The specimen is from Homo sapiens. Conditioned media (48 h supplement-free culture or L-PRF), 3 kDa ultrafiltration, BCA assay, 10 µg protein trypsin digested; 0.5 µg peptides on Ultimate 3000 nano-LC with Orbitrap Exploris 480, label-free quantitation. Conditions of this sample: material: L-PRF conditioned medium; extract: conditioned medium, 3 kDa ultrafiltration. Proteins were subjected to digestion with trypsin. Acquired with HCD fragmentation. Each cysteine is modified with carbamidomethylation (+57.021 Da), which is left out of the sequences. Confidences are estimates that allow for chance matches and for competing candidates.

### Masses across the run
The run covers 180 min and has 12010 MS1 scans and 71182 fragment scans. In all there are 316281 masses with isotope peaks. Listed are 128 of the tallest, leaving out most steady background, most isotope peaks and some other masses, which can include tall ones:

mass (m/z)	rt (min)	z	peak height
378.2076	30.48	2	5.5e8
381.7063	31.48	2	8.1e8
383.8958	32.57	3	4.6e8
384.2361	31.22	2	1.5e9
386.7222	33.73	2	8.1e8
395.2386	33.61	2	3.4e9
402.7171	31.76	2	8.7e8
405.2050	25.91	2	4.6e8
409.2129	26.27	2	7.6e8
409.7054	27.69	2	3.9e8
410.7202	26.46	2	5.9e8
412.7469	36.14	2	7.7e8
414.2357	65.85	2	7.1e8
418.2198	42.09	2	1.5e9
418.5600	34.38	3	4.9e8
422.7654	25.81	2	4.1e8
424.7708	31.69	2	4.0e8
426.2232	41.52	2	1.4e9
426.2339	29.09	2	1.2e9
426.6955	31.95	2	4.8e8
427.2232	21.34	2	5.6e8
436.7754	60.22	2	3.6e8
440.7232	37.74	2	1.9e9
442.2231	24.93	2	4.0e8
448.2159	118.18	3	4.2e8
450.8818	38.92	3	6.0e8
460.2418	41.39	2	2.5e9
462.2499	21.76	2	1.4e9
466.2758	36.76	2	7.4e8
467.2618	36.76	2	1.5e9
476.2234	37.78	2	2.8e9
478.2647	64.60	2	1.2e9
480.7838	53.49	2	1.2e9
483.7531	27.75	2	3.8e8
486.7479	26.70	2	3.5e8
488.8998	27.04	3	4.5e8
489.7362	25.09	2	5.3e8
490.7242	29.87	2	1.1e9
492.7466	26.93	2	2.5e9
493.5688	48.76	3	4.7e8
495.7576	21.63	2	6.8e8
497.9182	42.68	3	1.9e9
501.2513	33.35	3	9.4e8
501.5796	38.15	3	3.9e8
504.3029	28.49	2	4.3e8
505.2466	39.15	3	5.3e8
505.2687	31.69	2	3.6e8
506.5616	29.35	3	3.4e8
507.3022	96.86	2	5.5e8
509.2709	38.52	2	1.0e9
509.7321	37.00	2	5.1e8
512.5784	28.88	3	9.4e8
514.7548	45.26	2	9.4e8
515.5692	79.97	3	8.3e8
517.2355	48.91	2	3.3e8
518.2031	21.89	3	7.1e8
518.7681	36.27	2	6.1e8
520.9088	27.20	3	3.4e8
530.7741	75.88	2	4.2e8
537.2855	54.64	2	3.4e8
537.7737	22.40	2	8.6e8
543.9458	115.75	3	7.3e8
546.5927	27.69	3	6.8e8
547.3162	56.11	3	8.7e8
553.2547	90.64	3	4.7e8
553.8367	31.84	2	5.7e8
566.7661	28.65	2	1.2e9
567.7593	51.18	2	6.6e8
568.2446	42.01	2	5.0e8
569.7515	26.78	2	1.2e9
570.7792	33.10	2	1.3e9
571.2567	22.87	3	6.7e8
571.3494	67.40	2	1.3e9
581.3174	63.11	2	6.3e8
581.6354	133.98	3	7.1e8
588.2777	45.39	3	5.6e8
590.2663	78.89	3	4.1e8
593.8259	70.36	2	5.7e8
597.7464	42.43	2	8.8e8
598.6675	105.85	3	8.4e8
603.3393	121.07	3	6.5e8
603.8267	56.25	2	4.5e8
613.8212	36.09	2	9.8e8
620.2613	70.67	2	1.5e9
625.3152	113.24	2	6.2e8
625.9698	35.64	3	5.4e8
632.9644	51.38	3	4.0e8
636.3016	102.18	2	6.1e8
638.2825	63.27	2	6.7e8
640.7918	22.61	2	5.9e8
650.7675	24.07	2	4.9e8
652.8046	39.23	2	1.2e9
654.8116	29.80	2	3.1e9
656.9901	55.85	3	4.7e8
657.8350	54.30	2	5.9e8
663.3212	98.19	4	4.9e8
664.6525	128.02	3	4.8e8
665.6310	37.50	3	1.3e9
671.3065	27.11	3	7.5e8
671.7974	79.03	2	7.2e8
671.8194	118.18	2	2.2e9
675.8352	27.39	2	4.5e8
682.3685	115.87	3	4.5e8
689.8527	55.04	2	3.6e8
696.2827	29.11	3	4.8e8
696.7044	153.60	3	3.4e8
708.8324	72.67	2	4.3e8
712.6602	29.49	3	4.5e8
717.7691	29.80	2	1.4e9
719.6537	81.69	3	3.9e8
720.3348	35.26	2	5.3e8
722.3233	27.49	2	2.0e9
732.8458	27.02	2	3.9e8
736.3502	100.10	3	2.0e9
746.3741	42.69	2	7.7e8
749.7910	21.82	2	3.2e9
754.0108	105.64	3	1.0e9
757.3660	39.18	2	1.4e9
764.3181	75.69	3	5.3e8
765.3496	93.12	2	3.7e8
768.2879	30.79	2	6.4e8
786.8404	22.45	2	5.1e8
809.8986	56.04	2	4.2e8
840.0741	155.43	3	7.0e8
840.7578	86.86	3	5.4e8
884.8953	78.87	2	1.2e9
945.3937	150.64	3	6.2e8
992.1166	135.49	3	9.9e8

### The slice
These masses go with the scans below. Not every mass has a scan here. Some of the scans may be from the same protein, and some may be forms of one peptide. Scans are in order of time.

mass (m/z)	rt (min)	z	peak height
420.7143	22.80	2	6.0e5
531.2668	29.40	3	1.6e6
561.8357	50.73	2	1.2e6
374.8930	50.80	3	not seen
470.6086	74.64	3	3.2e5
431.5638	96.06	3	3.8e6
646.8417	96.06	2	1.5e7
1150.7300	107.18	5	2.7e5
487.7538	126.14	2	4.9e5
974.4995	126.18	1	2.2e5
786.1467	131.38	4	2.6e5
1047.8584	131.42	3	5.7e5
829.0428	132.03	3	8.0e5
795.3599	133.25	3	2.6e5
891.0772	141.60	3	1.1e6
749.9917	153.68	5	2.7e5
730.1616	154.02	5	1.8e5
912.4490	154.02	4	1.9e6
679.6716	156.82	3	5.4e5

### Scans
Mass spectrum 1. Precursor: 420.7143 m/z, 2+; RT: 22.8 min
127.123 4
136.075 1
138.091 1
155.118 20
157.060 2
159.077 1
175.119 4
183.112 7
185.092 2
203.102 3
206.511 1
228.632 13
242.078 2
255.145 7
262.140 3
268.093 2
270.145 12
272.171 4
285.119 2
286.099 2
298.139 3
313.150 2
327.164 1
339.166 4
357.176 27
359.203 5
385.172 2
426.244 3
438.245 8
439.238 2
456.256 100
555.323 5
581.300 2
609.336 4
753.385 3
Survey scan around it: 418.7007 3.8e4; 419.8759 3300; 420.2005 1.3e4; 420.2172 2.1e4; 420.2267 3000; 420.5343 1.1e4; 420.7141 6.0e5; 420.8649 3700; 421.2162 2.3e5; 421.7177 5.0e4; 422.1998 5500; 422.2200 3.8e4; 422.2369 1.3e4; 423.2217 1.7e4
Fragment annotation: {"y1 +R": 175.119, "y2 +P": 272.171, "y3 +S": 359.203, "y4 +P": 456.256, "y4++": 228.632, "y5 +V": 555.323, "y7 +DT[Dehydrated]": 753.385, "b3 +SDT[Dehydrated]": 286.099, "b4 +V": 385.172, "y2-NH3": 255.145, "y4-H2O": 438.245, "b3-H2O": 268.093, "a4": 357.176, "int T[Dehydrated]V-CO": 155.118, "int T[Dehydrated]V": 183.112, "int PS": 185.092, "int DT[Dehydrated]V": 298.139}
Putative peptide: SDT[Dehydrated]VPSPR
Reliability: 45%
Runners-up: SD[Dehydrated]TVPSPR (30%); S[Dehydrated]DTVPSPR (15%)
Positional isomers that this scan does not fully resolve.
From: Fibronectin (FN1, P02751)

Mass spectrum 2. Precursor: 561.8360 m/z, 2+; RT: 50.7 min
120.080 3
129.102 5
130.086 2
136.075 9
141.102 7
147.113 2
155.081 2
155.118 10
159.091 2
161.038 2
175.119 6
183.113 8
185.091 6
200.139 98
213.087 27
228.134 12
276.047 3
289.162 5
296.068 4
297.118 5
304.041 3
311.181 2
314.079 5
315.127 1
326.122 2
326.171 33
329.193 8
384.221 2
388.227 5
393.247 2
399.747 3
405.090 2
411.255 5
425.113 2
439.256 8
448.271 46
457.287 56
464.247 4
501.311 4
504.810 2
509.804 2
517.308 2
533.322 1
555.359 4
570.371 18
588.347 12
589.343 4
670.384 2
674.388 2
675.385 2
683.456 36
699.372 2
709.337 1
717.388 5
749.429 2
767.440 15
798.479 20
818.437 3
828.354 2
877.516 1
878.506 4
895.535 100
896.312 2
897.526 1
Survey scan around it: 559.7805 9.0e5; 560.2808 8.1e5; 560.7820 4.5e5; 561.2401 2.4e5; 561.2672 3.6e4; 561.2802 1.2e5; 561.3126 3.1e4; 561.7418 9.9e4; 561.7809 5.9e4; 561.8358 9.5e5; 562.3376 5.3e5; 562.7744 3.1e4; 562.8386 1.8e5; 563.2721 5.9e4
Fragment annotation: {"y1 +K": 147.113, "y4 +PGR": 457.287, "y5 +L": 570.371, "y6 +L": 683.456, "y7 +D": 798.479, "y7++": 399.747, "y8 +P": 895.535, "y8++": 448.271, "y9++ +I": 504.810, "b2 +NI": 228.134, "y1-H2O": 129.102, "y1-NH3": 130.086, "y8-NH3": 878.506, "a2": 200.139, "int PG": 155.081, "int PD-CO": 185.091, "int PD": 213.087, "int PGR": 311.181, "int IPD": 326.171, "int IPDL": 439.256}
Putative peptide: NIPDLLPGRK
Reliability: 99%
From: Fibronectin (FN1, P02751)

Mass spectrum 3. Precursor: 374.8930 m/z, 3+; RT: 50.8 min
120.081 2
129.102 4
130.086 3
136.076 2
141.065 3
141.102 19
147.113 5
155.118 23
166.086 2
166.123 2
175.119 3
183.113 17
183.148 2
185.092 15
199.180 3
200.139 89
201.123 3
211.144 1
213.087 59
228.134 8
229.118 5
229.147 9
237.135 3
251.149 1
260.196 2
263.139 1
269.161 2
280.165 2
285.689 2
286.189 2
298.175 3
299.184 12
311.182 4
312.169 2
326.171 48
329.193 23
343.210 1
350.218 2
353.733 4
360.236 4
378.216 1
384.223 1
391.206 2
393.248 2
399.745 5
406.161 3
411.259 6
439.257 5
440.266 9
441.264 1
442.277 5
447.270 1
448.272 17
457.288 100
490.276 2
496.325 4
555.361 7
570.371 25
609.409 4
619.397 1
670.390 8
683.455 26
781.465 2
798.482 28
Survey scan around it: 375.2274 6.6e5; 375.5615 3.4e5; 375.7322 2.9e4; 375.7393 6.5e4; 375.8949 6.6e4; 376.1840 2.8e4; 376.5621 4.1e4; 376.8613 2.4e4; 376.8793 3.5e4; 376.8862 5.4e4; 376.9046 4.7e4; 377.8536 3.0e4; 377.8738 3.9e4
The same neutral mass as scan 2, at another charge and at about the same time. The peaks in common include that scan's b2, y1, y4, y5, y6, y7, y7++ and y8++.
Fragment annotation: {"y1 +K": 147.113, "y3 +GR": 360.236, "y4 +P": 457.288, "y4++": 229.147, "y5 +L": 570.371, "y5++": 285.689, "y6 +L": 683.455, "y7 +D": 798.482, "y7++": 399.745, "y8++ +P": 448.272, "y8+++": 299.184, "b2 +NI": 228.134, "y1-H2O": 129.102, "y1-NH3": 130.086, "y2-NH3": 286.189, "y3-NH3": 343.210, "y4-NH3": 440.266, "a2": 200.139, "int IP-CO": 183.148, "int PD-CO": 185.092, "int DL-CO": 201.123, "int IP": 211.144, "int PD": 213.087, "int DL": 229.118, "int PGR": 311.182, "int IPD": 326.171, "int IPDL": 439.257}
Putative peptide: NIPDLLPGRK
Reliability: 99%
From: Fibronectin (FN1, P02751)

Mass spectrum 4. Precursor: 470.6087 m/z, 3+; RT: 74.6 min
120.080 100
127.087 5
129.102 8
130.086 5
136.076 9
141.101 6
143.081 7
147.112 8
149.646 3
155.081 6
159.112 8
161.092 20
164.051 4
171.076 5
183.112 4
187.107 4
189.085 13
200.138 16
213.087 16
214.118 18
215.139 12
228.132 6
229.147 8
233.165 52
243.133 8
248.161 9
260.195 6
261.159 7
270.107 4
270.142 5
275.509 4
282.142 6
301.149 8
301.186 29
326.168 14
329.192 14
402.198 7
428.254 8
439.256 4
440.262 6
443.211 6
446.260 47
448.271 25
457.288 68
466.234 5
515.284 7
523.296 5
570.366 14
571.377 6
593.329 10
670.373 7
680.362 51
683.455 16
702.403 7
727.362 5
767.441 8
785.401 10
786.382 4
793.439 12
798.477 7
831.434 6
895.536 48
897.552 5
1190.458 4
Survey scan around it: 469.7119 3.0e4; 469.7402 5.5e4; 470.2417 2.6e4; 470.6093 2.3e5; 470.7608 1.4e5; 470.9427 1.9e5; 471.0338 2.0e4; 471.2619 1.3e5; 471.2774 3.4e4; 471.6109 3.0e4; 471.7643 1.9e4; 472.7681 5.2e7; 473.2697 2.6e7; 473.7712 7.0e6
Relative to scan 2, this peptide measures about 287.15 Da heavier. Recurring here: that scan's y1, y4, y5, y6, y7, y8 and y8++. Shifted by that mass: scan 2's b2 to 515.284 (b5 here).
Fragment annotation: {"y1 +K": 147.112, "y4 +PGR": 457.288, "y4++": 229.147, "y5 +L": 570.366, "y6 +L": 683.455, "y7 +D": 798.477, "y8 +P": 895.536, "y8++": 448.271, "b2 +TS": 189.085, "b4 +VN": 402.198, "b5 +I": 515.284, "b7 +PD": 727.362, "y1-H2O": 129.102, "y1-NH3": 130.086, "y4-NH3": 440.262, "b2-H2O": 171.076, "b3-H2O": 270.142, "a2": 161.092, "int SVN": 301.149, "int IPD": 326.168, "int IPDL": 439.256, "int PDLLPG": 593.329}
Putative peptide: TSVNIPDLLPGRK
Reliability: 99%
From: Fibronectin (FN1, P02751)

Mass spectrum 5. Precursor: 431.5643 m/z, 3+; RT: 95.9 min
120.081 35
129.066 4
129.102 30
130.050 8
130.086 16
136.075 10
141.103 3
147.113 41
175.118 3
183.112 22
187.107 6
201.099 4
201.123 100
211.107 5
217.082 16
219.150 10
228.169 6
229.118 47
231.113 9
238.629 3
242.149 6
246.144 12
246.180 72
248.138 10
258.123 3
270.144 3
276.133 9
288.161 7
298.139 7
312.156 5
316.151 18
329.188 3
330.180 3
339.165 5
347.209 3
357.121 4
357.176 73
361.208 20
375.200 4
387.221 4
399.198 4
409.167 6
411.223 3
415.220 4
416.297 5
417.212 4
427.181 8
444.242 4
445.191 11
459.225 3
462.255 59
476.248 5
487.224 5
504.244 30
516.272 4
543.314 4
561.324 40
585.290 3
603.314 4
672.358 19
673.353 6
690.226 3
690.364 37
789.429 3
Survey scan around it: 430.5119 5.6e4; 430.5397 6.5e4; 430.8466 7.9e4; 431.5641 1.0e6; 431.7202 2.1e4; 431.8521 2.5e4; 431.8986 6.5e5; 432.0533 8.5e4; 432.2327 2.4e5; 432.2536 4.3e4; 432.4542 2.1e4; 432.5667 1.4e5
Fragment annotation: {"y1 +K": 147.113, "y2 +V": 246.180, "y3 +D": 361.208, "y4 +T": 462.255, "y5 +V": 561.324, "y6 +E": 690.364, "y7 +V": 789.429, "b2 +DL": 229.118, "b3 +Q": 357.176, "b4 +F": 504.244, "b5 +V": 603.314, "y1-H2O": 129.102, "y1-NH3": 130.086, "y2-H2O": 228.169, "y4-H2O": 444.242, "y5-H2O": 543.314, "y6-H2O": 672.358, "b2-H2O": 211.107, "b3-H2O": 339.165, "a2": 201.123, "a4": 476.248, "int TD": 217.082, "int LQ": 242.149, "int QF-CO": 248.138, "int QF": 276.133, "int VTD-H2O": 298.139, "int VTD": 316.151, "int QFV": 375.200, "int VTDV": 415.220, "int EVTD": 445.191, "immonium F": 120.081}
Putative peptide: DLQFVEVTDVK
Reliability: 99%
From: Fibronectin (FN1, P02751)

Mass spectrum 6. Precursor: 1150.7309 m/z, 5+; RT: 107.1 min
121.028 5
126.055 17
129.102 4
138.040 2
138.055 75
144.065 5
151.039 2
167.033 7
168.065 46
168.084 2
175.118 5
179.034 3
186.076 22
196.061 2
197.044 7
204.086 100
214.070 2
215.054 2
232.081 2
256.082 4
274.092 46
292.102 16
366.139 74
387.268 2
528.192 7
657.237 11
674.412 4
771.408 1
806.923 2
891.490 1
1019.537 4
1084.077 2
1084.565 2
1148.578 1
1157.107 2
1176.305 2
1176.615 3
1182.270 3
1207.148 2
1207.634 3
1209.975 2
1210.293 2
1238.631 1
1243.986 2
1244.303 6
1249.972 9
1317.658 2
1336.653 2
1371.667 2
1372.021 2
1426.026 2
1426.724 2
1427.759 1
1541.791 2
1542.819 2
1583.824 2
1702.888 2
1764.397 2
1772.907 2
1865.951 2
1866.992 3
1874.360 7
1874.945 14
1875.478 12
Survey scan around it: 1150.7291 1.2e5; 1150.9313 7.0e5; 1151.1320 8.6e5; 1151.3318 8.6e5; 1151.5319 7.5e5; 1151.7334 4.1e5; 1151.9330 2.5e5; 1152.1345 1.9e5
Fragment annotation: {"y1 +R": 175.118, "y3 +LV": 387.268, "y6 +STV": 674.412, "y9 +ETD": 1019.537, "b10": 1084.565, "b14": 1541.791, "b14++": 771.408, "b15++ +A": 806.923, "b21++": 1157.107, "b21-NH3++": 1148.578, "HexNAc fragment oxonium": 138.055, "HexNAc fragment oxonium": 144.065, "HexNAc-2H2O oxonium": 168.065, "HexNAc-H2O oxonium": 186.076, "HexNAc oxonium": 204.086, "NeuAc-H2O oxonium": 274.092, "NeuAc oxonium": 292.102, "HexHexNAc oxonium": 366.139, "Hex2HexNAc oxonium": 528.192, "HexHexNAcNeuAc oxonium": 657.237, "Y0+++": 1182.270, "Y1+++": 1249.972, "Y2+++": 1317.658, "Y3+++": 1371.667, "Y0++": 1772.907}
Putative peptide: ESKPLTAQQTTKLDAPTNLQFVN[Glycan:HexNAc4Hex5NeuAc2]ETDSTVLVR
Reliability: 90%
From: Fibronectin (FN1, P02751)

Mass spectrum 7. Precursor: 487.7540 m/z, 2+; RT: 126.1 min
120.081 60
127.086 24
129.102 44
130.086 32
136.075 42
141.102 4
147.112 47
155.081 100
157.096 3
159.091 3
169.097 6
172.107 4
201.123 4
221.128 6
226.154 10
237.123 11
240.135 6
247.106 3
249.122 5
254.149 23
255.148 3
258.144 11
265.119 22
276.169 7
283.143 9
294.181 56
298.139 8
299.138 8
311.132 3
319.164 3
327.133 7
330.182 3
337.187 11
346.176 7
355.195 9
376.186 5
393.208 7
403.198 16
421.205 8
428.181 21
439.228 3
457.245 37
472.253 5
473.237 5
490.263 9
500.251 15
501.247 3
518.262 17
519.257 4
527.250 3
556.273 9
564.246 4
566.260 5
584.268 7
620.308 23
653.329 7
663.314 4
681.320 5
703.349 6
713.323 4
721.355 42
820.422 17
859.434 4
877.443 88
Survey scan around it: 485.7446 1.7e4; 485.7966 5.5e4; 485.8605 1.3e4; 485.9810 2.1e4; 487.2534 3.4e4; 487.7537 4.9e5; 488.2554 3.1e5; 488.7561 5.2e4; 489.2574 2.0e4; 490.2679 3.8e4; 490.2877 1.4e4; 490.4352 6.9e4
Fragment annotation: {"y1 +K": 147.112, "y2 +F": 294.181, "y3 +Y": 457.245, "y4 +Y": 620.308, "y5 +T": 721.355, "y6 +V": 820.422, "y7 +G": 877.443, "y7++": 439.228, "b2 +PG": 155.081, "b3 +V": 254.149, "b4 +T": 355.195, "b5 +Y": 518.262, "b6 +Y": 681.320, "y1-H2O": 129.102, "y1-NH3": 130.086, "y2-H2O": 276.169, "y5-H2O": 703.349, "y7-H2O": 859.434, "b4-H2O": 337.187, "b5-H2O": 500.251, "b6-H2O": 663.314, "a2": 127.086, "a3": 226.154, "a5": 490.263, "a6": 653.329, "int GV": 157.096, "int VT": 201.123, "int TY-CO": 237.123, "int GVT-H2O": 240.135, "int TY-H2O": 247.106, "int GVT": 258.144, "int TY": 265.119, "int YY-CO": 299.138, "int YY": 327.133, "int GVTY": 421.205, "int TYY": 428.181, "int VTYY": 527.250, "immonium F": 120.081, "immonium Y": 136.075}
Putative peptide: PGVTYYFK
Reliability: 99%
From: Fibronectin (FN1, P02751)

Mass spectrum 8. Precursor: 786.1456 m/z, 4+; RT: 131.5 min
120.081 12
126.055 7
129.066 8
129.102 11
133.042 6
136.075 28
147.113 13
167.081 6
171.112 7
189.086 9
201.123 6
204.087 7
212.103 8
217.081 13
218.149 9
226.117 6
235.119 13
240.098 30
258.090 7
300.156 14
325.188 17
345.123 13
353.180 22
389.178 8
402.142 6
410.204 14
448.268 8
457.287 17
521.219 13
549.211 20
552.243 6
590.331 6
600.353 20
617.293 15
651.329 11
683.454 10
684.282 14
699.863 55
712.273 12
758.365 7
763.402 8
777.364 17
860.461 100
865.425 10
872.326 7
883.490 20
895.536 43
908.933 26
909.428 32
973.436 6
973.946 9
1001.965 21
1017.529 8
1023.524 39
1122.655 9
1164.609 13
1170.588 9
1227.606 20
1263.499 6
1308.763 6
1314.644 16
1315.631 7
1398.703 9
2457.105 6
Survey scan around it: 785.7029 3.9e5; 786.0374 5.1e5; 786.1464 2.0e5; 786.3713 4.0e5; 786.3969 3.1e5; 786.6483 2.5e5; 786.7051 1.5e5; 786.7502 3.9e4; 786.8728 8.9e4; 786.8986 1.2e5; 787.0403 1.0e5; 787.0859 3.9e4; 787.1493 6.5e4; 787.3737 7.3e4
Compared with scan 4, this peptide measures about 1731.75 Da heavier. The peaks in common include scan 4's y1, y4, y6, y8 and y8++.
Fragment annotation: {"y1 +K": 147.113, "y4 +PGR": 457.287, "y6 +LL": 683.454, "y8 +PD": 895.536, "y8++": 448.268, "y10 +NI": 1122.655, "y12 +SV": 1308.763, "y17++": 883.490, "y26++": 1398.703, "y26++++": 699.863, "b2 +SE": 217.081, "b8": 872.326, "b11 +YLD": 1263.499, "y1-H2O": 129.102, "a2": 189.086, "int NIP": 325.188, "int PQY": 389.178, "int PQYLD": 617.293, "immonium Y": 136.075}
Putative peptide: SEEGDEPQYLDLPSTATSVNIPDLLPGRK
Reliability: 90%
From: Fibronectin (FN1, P02751)

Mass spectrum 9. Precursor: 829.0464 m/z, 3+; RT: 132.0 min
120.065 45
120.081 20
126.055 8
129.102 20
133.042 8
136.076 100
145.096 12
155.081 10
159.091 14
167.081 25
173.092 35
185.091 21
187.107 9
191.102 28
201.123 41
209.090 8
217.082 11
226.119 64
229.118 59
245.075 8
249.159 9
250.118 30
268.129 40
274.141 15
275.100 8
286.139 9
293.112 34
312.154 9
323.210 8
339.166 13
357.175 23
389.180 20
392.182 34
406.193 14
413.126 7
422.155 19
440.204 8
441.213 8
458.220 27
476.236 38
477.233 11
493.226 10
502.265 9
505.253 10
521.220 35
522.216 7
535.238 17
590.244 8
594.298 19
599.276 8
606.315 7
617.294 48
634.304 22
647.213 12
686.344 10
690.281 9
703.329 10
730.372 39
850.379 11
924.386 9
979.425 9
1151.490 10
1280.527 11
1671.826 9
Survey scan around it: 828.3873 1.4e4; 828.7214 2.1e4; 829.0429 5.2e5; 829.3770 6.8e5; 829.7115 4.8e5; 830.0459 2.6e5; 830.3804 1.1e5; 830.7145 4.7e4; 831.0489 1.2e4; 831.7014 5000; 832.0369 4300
Fragment annotation: {"y1 +T": 120.065, "y2 +A": 191.102, "y5 +PST": 476.236, "b2 +VE": 229.118, "b3 +Y": 392.182, "b4 +E": 521.220, "b5 +L": 634.304, "b7 +SE": 850.379, "b8 +E": 979.425, "b10 +GD": 1151.490, "b11 +E": 1280.527, "y2-H2O": 173.092, "y3-H2O": 274.141, "y5-H2O": 458.220, "y7-H2O": 686.344, "b6-H2O": 703.329, "a2": 201.123, "a4": 493.226, "a5": 606.315, "int PS-H2O": 167.081, "int PS": 185.091, "int SE": 217.082, "int PQ": 226.119, "int DE": 245.075, "int PST-H2O": 268.129, "int EY-H2O": 275.100, "int PST": 286.139, "int EY": 293.112, "int PSTA": 357.175, "int PQY": 389.180, "int EYE": 422.155, "int PQYL": 502.265, "int EYEL": 535.238, "int PQYLD": 617.294, "int PQYLDL": 730.372, "immonium Y": 136.076}
Putative peptide: VEYELSEEGDEPQYLDLPSTAT
Reliability: 99%
From: Fibronectin (FN1, P02751)

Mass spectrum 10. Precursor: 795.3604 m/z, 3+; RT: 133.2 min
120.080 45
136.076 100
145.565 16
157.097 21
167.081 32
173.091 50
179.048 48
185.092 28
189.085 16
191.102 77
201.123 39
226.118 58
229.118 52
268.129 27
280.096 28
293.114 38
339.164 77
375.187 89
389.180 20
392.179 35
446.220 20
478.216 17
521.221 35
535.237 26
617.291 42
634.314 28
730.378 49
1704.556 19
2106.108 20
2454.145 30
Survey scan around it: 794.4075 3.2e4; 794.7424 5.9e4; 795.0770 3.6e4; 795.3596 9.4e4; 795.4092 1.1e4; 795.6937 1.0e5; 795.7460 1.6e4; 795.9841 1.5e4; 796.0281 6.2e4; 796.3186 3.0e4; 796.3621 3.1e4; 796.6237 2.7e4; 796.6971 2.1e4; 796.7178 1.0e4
Relative to scan 9, the neutral mass is about 101.06 Da lighter. The peaks in common include scan 9's b2, b3, b4 and b5. Moved by the same mass: that scan's y5 to 375.187 (y4 here).
Fragment annotation: {"y2 +TA": 191.102, "y4 +PS": 375.187, "b2 +VE": 229.118, "b3 +Y": 392.179, "b4 +E": 521.221, "b5 +L": 634.314, "y2-H2O": 173.091, "a2": 201.123, "int PS-CO": 157.097, "int PS-H2O": 167.081, "int PS": 185.092, "int ST": 189.085, "int PQ": 226.118, "int EY": 293.114, "int PQY": 389.180, "int EYEL": 535.237, "int PQYLD": 617.291, "int PQYLDL": 730.378, "immonium Y": 136.076}
Putative peptide: VEYELSEEGDEPQYLDLPSTA
Reliability: 90%
From: Fibronectin (FN1, P02751)

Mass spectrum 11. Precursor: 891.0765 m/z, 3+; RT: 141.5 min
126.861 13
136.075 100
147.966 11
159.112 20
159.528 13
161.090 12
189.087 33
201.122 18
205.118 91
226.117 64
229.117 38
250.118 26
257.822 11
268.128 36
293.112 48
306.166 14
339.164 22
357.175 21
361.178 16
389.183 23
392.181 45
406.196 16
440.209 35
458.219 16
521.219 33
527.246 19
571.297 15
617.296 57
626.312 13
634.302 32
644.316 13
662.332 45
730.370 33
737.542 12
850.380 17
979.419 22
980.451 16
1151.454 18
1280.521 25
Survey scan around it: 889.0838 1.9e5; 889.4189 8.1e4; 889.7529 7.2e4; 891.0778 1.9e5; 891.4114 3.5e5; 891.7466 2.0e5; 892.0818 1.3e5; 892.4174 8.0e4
Relative to scan 9, this peptide measures about 186.09 Da heavier. Shared peaks include that scan's b2, b3, b4, b5, b7, b8 and b11. Moved by the same mass: scan 9's y5 to 662.332 (y7 here).
Fragment annotation: {"y2 +SV": 205.118, "y3 +T": 306.166, "y7": 662.332, "b2 +VE": 229.117, "b3 +Y": 392.181, "b4 +E": 521.219, "b5 +L": 634.302, "b7 +SE": 850.380, "b8 +E": 979.419, "b10 +GD": 1151.454, "b11 +E": 1280.521, "y7-H2O": 644.316, "a2": 201.122, "int ST-CO": 161.090, "int ST": 189.087, "int PQ": 226.117, "int EY": 293.112, "int PSTA": 357.175, "int PQY": 389.183, "int YEL": 406.196, "int PSTAT": 458.219, "int PQYLDL": 730.370, "immonium Y": 136.075}
Putative peptide: VEYELSEEGDEPQYLDLPSTATSV
Reliability: 90%
From: Fibronectin (FN1, P02751)

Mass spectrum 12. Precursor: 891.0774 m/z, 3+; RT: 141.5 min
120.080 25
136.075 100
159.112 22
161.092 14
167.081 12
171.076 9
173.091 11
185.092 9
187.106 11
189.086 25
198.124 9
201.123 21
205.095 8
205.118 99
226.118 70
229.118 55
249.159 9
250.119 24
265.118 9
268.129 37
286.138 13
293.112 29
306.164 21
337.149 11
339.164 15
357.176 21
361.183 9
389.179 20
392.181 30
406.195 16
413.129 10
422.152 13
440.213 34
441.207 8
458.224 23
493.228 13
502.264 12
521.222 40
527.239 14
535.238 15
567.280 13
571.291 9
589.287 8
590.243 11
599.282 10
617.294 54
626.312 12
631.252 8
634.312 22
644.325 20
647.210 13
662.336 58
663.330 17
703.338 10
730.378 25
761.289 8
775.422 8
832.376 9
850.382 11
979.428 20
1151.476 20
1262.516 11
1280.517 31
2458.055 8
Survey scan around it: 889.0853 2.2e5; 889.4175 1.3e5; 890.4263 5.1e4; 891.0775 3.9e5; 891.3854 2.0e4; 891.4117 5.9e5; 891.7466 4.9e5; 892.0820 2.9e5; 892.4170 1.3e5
The same precursor as scan 11 and at about the same time. The peaks in common include scan 11's b5, b7, b8, b10, b11, y2, y3 and y7.
Fragment annotation: {"y2 +SV": 205.118, "y3 +T": 306.164, "y7": 662.336, "y8 +L": 775.422, "b2 +VE": 229.118, "b3 +Y": 392.181, "b4 +E": 521.222, "b5 +L": 634.312, "b7 +SE": 850.382, "b8 +E": 979.428, "b10 +GD": 1151.476, "b11 +E": 1280.517, "y2-H2O": 187.106, "y7-H2O": 644.325, "b6-H2O": 703.338, "b7-H2O": 832.376, "b11-H2O": 1262.516, "a2": 201.123, "a4": 493.228, "int ST-CO": 161.092, "int PS-H2O": 167.081, "int ST-H2O": 171.076, "int TA": 173.091, "int PS": 185.092, "int ST": 189.086, "int PQ-CO": 198.124, "int PQ": 226.118, "int EY-CO": 265.118, "int PST-H2O": 268.129, "int PST": 286.138, "int EY": 293.112, "int PSTA": 357.176, "int PQY": 389.179, "int YEL": 406.195, "int EYE": 422.152, "int PSTAT": 458.224, "int PQYL": 502.264, "int EYEL": 535.238, "int PQYLD": 617.294, "int PQYLDL": 730.378, "immonium Y": 136.075}
Putative peptide: VEYELSEEGDEPQYLDLPSTATSV
Reliability: 99%
From: Fibronectin (FN1, P02751)

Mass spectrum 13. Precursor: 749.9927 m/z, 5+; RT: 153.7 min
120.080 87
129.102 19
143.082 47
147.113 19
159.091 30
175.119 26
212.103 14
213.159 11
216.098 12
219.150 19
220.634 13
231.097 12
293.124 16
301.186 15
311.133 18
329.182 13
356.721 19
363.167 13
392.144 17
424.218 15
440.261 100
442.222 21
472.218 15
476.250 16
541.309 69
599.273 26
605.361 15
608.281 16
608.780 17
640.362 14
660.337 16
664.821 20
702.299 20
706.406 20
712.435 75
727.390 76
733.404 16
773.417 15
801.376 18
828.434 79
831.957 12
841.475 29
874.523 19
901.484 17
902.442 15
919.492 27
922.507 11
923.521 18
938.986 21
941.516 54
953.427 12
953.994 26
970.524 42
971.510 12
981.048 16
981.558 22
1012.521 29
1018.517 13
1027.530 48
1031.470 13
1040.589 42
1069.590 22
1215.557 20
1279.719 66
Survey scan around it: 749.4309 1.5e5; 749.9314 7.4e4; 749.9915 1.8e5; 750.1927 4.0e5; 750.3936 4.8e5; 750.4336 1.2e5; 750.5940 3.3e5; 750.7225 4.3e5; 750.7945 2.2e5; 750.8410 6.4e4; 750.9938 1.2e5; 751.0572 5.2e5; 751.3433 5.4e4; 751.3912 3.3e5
Fragment annotation: {"y1 +R": 175.119, "y4 +PAP": 440.261, "y4++": 220.634, "y5 +T": 541.309, "y6 +W": 727.390, "y7 +T": 828.434, "y8 +I": 941.516, "y9 +V": 1040.589, "b4": 329.182, "b5 +F": 476.250, "b9": 919.492, "b3-H2O": 212.103, "b7-H2O": 660.337, "b8-H2O": 773.417, "b9-H2O": 901.484, "a4": 301.186, "int IV": 213.159, "int NT": 216.098, "int TE": 231.097, "int PPYN": 472.218, "immonium F": 120.080, "immonium W": 159.091}
Putative peptide: ATGVFTTLQPGSSIPPYNTEVTETTIVITWTPAPR
Reliability: 90%
From: Fibronectin (FN1, P02751)

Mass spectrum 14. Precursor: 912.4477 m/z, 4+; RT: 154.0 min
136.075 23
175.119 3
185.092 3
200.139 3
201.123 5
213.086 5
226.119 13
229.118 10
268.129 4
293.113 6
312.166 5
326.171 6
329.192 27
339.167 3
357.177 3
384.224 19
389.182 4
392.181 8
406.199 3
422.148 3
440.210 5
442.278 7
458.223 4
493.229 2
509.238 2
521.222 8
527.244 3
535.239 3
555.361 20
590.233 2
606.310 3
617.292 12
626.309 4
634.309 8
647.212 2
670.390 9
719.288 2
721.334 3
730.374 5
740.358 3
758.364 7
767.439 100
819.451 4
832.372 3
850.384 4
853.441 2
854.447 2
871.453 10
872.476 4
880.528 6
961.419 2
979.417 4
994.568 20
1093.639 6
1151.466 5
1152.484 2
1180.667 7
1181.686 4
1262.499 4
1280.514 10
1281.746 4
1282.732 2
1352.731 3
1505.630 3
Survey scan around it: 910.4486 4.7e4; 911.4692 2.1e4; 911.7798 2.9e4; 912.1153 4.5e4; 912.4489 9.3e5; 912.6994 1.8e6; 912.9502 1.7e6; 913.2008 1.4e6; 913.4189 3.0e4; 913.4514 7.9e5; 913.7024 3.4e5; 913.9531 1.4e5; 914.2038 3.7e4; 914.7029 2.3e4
Against scan 12, this peptide measures about 975.55 Da heavier. The peaks in common include scan 12's b2, b3, b4, b5, b7, b8, b10 and b11. Moved by the same mass: scan 12's y2 to 1180.667 (y11 here).
Fragment annotation: {"y1 +R": 175.119, "y3 +PG": 329.192, "y4 +L": 442.278, "y5 +L": 555.361, "y6 +D": 670.390, "y7 +P": 767.439, "y7++": 384.224, "y8 +I": 880.528, "y9 +N": 994.568, "y10 +V": 1093.639, "y11 +S": 1180.667, "y13 +AT": 1352.731, "y16++ +PST": 819.451, "b2 +VE": 229.118, "b3 +Y": 392.181, "b4 +E": 521.222, "b5 +L": 634.309, "b6 +S": 721.334, "b7 +E": 850.384, "b8 +E": 979.417, "b10 +GD": 1151.466, "b11 +E": 1280.514, "b13 +PQ": 1505.630, "y3-NH3": 312.166, "b7-H2O": 832.372, "b8-H2O": 961.419, "b11-H2O": 1262.499, "a2": 201.123, "a4": 493.229, "a5": 606.310, "int PS": 185.092, "int PD": 213.086, "int PQ": 226.119, "int EY": 293.113, "int DLP": 326.171, "int PSTA": 357.177, "int PQY": 389.182, "int YEL": 406.199, "int NIPD": 440.210, "int PSTAT": 458.223, "int EYEL": 535.239, "int PQYLD": 617.292, "int PQYLDL": 730.374, "immonium Y": 136.075}
Putative peptide: VEYELSEEGDEPQYLDLPSTATSVNIPDLLPGR
Reliability: 99%
From: Fibronectin (FN1, P02751)

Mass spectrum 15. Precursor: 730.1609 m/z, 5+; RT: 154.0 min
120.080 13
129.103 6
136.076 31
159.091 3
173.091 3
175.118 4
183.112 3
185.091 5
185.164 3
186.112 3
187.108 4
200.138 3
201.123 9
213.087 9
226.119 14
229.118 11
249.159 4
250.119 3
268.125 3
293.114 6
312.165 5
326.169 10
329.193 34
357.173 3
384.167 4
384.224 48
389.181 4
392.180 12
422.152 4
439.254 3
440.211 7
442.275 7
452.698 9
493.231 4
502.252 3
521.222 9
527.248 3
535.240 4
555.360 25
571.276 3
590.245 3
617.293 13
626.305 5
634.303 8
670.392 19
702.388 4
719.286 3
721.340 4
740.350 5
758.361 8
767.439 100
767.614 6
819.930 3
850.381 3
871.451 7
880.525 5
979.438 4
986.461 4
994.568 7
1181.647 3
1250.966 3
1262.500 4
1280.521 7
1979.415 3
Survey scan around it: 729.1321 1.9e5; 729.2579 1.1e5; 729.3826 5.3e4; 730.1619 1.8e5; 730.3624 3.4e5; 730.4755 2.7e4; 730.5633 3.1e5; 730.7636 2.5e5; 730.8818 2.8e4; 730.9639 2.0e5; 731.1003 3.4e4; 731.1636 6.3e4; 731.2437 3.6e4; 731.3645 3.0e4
The same neutral mass as scan 14, at another charge and at about the same time. Shared peaks include scan 14's y3, y4, y5, y6, y7, y7++, y8 and y9.
Fragment annotation: {"y1 +R": 175.118, "y3 +PG": 329.193, "y4 +L": 442.275, "y5 +L": 555.360, "y6 +D": 670.392, "y7 +P": 767.439, "y7++": 384.224, "y8 +I": 880.525, "y9 +N": 994.568, "b2 +VE": 229.118, "b3 +Y": 392.180, "b4 +E": 521.222, "b5 +L": 634.303, "b6 +S": 721.340, "b7 +E": 850.381, "b11": 1280.521, "y3-NH3": 312.165, "b11-H2O": 1262.500, "a2": 201.123, "a4": 493.231, "int TA": 173.091, "int PS": 185.091, "int SV": 187.108, "int PD": 213.087, "int PQ": 226.119, "int EY": 293.114, "int DLP": 326.169, "int PQY": 389.181, "int EYE": 422.152, "int LDLP": 439.254, "int NIPD": 440.211, "int EYEL": 535.240, "int PQYLD": 617.293, "immonium Y": 136.076}
Putative peptide: VEYELSEEGDEPQYLDLPSTATSVNIPDLLPGR
Reliability: 99%
From: Fibronectin (FN1, P02751)

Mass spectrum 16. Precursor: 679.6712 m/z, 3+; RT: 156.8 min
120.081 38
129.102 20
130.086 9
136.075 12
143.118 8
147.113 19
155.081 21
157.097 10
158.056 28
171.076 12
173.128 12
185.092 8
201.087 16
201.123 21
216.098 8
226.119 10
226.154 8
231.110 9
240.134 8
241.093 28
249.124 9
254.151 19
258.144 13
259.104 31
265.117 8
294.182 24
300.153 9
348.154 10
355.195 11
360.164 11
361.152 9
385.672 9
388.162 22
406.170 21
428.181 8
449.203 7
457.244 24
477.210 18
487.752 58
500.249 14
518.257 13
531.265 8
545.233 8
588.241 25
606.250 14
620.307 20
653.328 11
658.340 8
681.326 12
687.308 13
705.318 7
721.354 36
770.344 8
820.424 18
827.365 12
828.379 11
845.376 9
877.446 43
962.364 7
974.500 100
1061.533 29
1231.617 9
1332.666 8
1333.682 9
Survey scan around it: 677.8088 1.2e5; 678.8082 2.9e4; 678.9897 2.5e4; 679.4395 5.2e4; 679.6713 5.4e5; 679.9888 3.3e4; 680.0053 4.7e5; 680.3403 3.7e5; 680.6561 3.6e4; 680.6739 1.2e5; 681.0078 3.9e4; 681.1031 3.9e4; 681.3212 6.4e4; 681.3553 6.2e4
Compared with scan 7, this peptide measures about 1062.50 Da heavier. Shared peaks include that scan's y1, y2, y3, y4, y5, y6 and y7.
Fragment annotation: {"y1 +K": 147.113, "y2 +F": 294.182, "y3 +Y": 457.244, "y4 +Y": 620.307, "y5 +T": 721.354, "y6 +V": 820.424, "y7 +G": 877.446, "y8 +P": 974.500, "y8++": 487.752, "y9 +S": 1061.533, "y9++": 531.265, "y11 +GL": 1231.617, "y12 +T": 1332.666, "b1 +[Carbamyl]-N": 158.056, "b2 +T": 259.104, "b3 +F": 406.170, "b4 +A": 477.210, "b5 +E": 606.250, "b6 +V": 705.318, "y1-H2O": 129.102, "y1-NH3": 130.086, "y12-NH3++": 658.340, "b2-H2O": 241.093, "b3-H2O": 388.162, "b5-H2O": 588.241, "b6-H2O": 687.308, "b8-H2O": 845.376, "a2": 231.110, "int PG": 155.081, "int GV": 157.097, "int VT-CO": 173.128, "int SP": 185.092, "int AE": 201.087, "int VT": 201.123, "int VTG-H2O": 240.134, "int TF": 249.124, "int PGV": 254.151, "int VTG": 258.144, "int TY": 265.117, "int AEV": 300.153, "int FAE": 348.154, "int GLSP": 355.195, "int TYY": 428.181, "int TFAE": 449.203, "int PGVTY": 518.257, "int PGVTYY": 681.326, "immonium F": 120.081, "immonium Y": 136.075}
Putative peptide: [Carbamyl]-NTFAEVTGLSPGVTYYFK
Reliability: 90%
From: Fibronectin (FN1, P02751)

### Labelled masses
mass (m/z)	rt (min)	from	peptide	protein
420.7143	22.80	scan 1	SDT[Dehydrated]VPSPR (site uncertain)	FN1
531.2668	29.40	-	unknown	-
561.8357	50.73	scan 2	NIPDLLPGRK	FN1
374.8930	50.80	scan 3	NIPDLLPGRK	FN1
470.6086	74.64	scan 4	TSVNIPDLLPGRK	FN1
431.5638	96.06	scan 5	DLQFVEVTDVK	FN1
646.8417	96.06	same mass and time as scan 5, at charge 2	DLQFVEVTDVK	FN1
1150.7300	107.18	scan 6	ESKPLTAQQTTKLDAPTNLQFVN[Glycan:HexNAc4Hex5NeuAc2]ETDSTVLVR	FN1
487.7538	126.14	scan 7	PGVTYYFK	FN1
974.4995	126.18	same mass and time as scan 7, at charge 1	PGVTYYFK	FN1
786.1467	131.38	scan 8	SEEGDEPQYLDLPSTATSVNIPDLLPGRK	FN1
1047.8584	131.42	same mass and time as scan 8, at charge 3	SEEGDEPQYLDLPSTATSVNIPDLLPGRK	FN1
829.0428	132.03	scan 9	VEYELSEEGDEPQYLDLPSTAT	FN1
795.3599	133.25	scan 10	VEYELSEEGDEPQYLDLPSTA	FN1
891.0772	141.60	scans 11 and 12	VEYELSEEGDEPQYLDLPSTATSV	FN1
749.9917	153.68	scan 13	ATGVFTTLQPGSSIPPYNTEVTETTIVITWTPAPR	FN1
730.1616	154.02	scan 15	VEYELSEEGDEPQYLDLPSTATSVNIPDLLPGR	FN1
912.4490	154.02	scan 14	VEYELSEEGDEPQYLDLPSTATSVNIPDLLPGR	FN1
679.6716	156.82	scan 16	[Carbamyl]-NTFAEVTGLSPGVTYYFK	FN1

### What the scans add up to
- Scans 1, 2, 3, 4, 5, 6, 7, 8, 9, 10, 11, 12, 13, 14, 15 and 16: 13 peptides of Fibronectin (FN1, P02751). These scans cover residues 752-785, 904-922, 959-976, 985-1016 and 1078-1112 of its 2477 residues.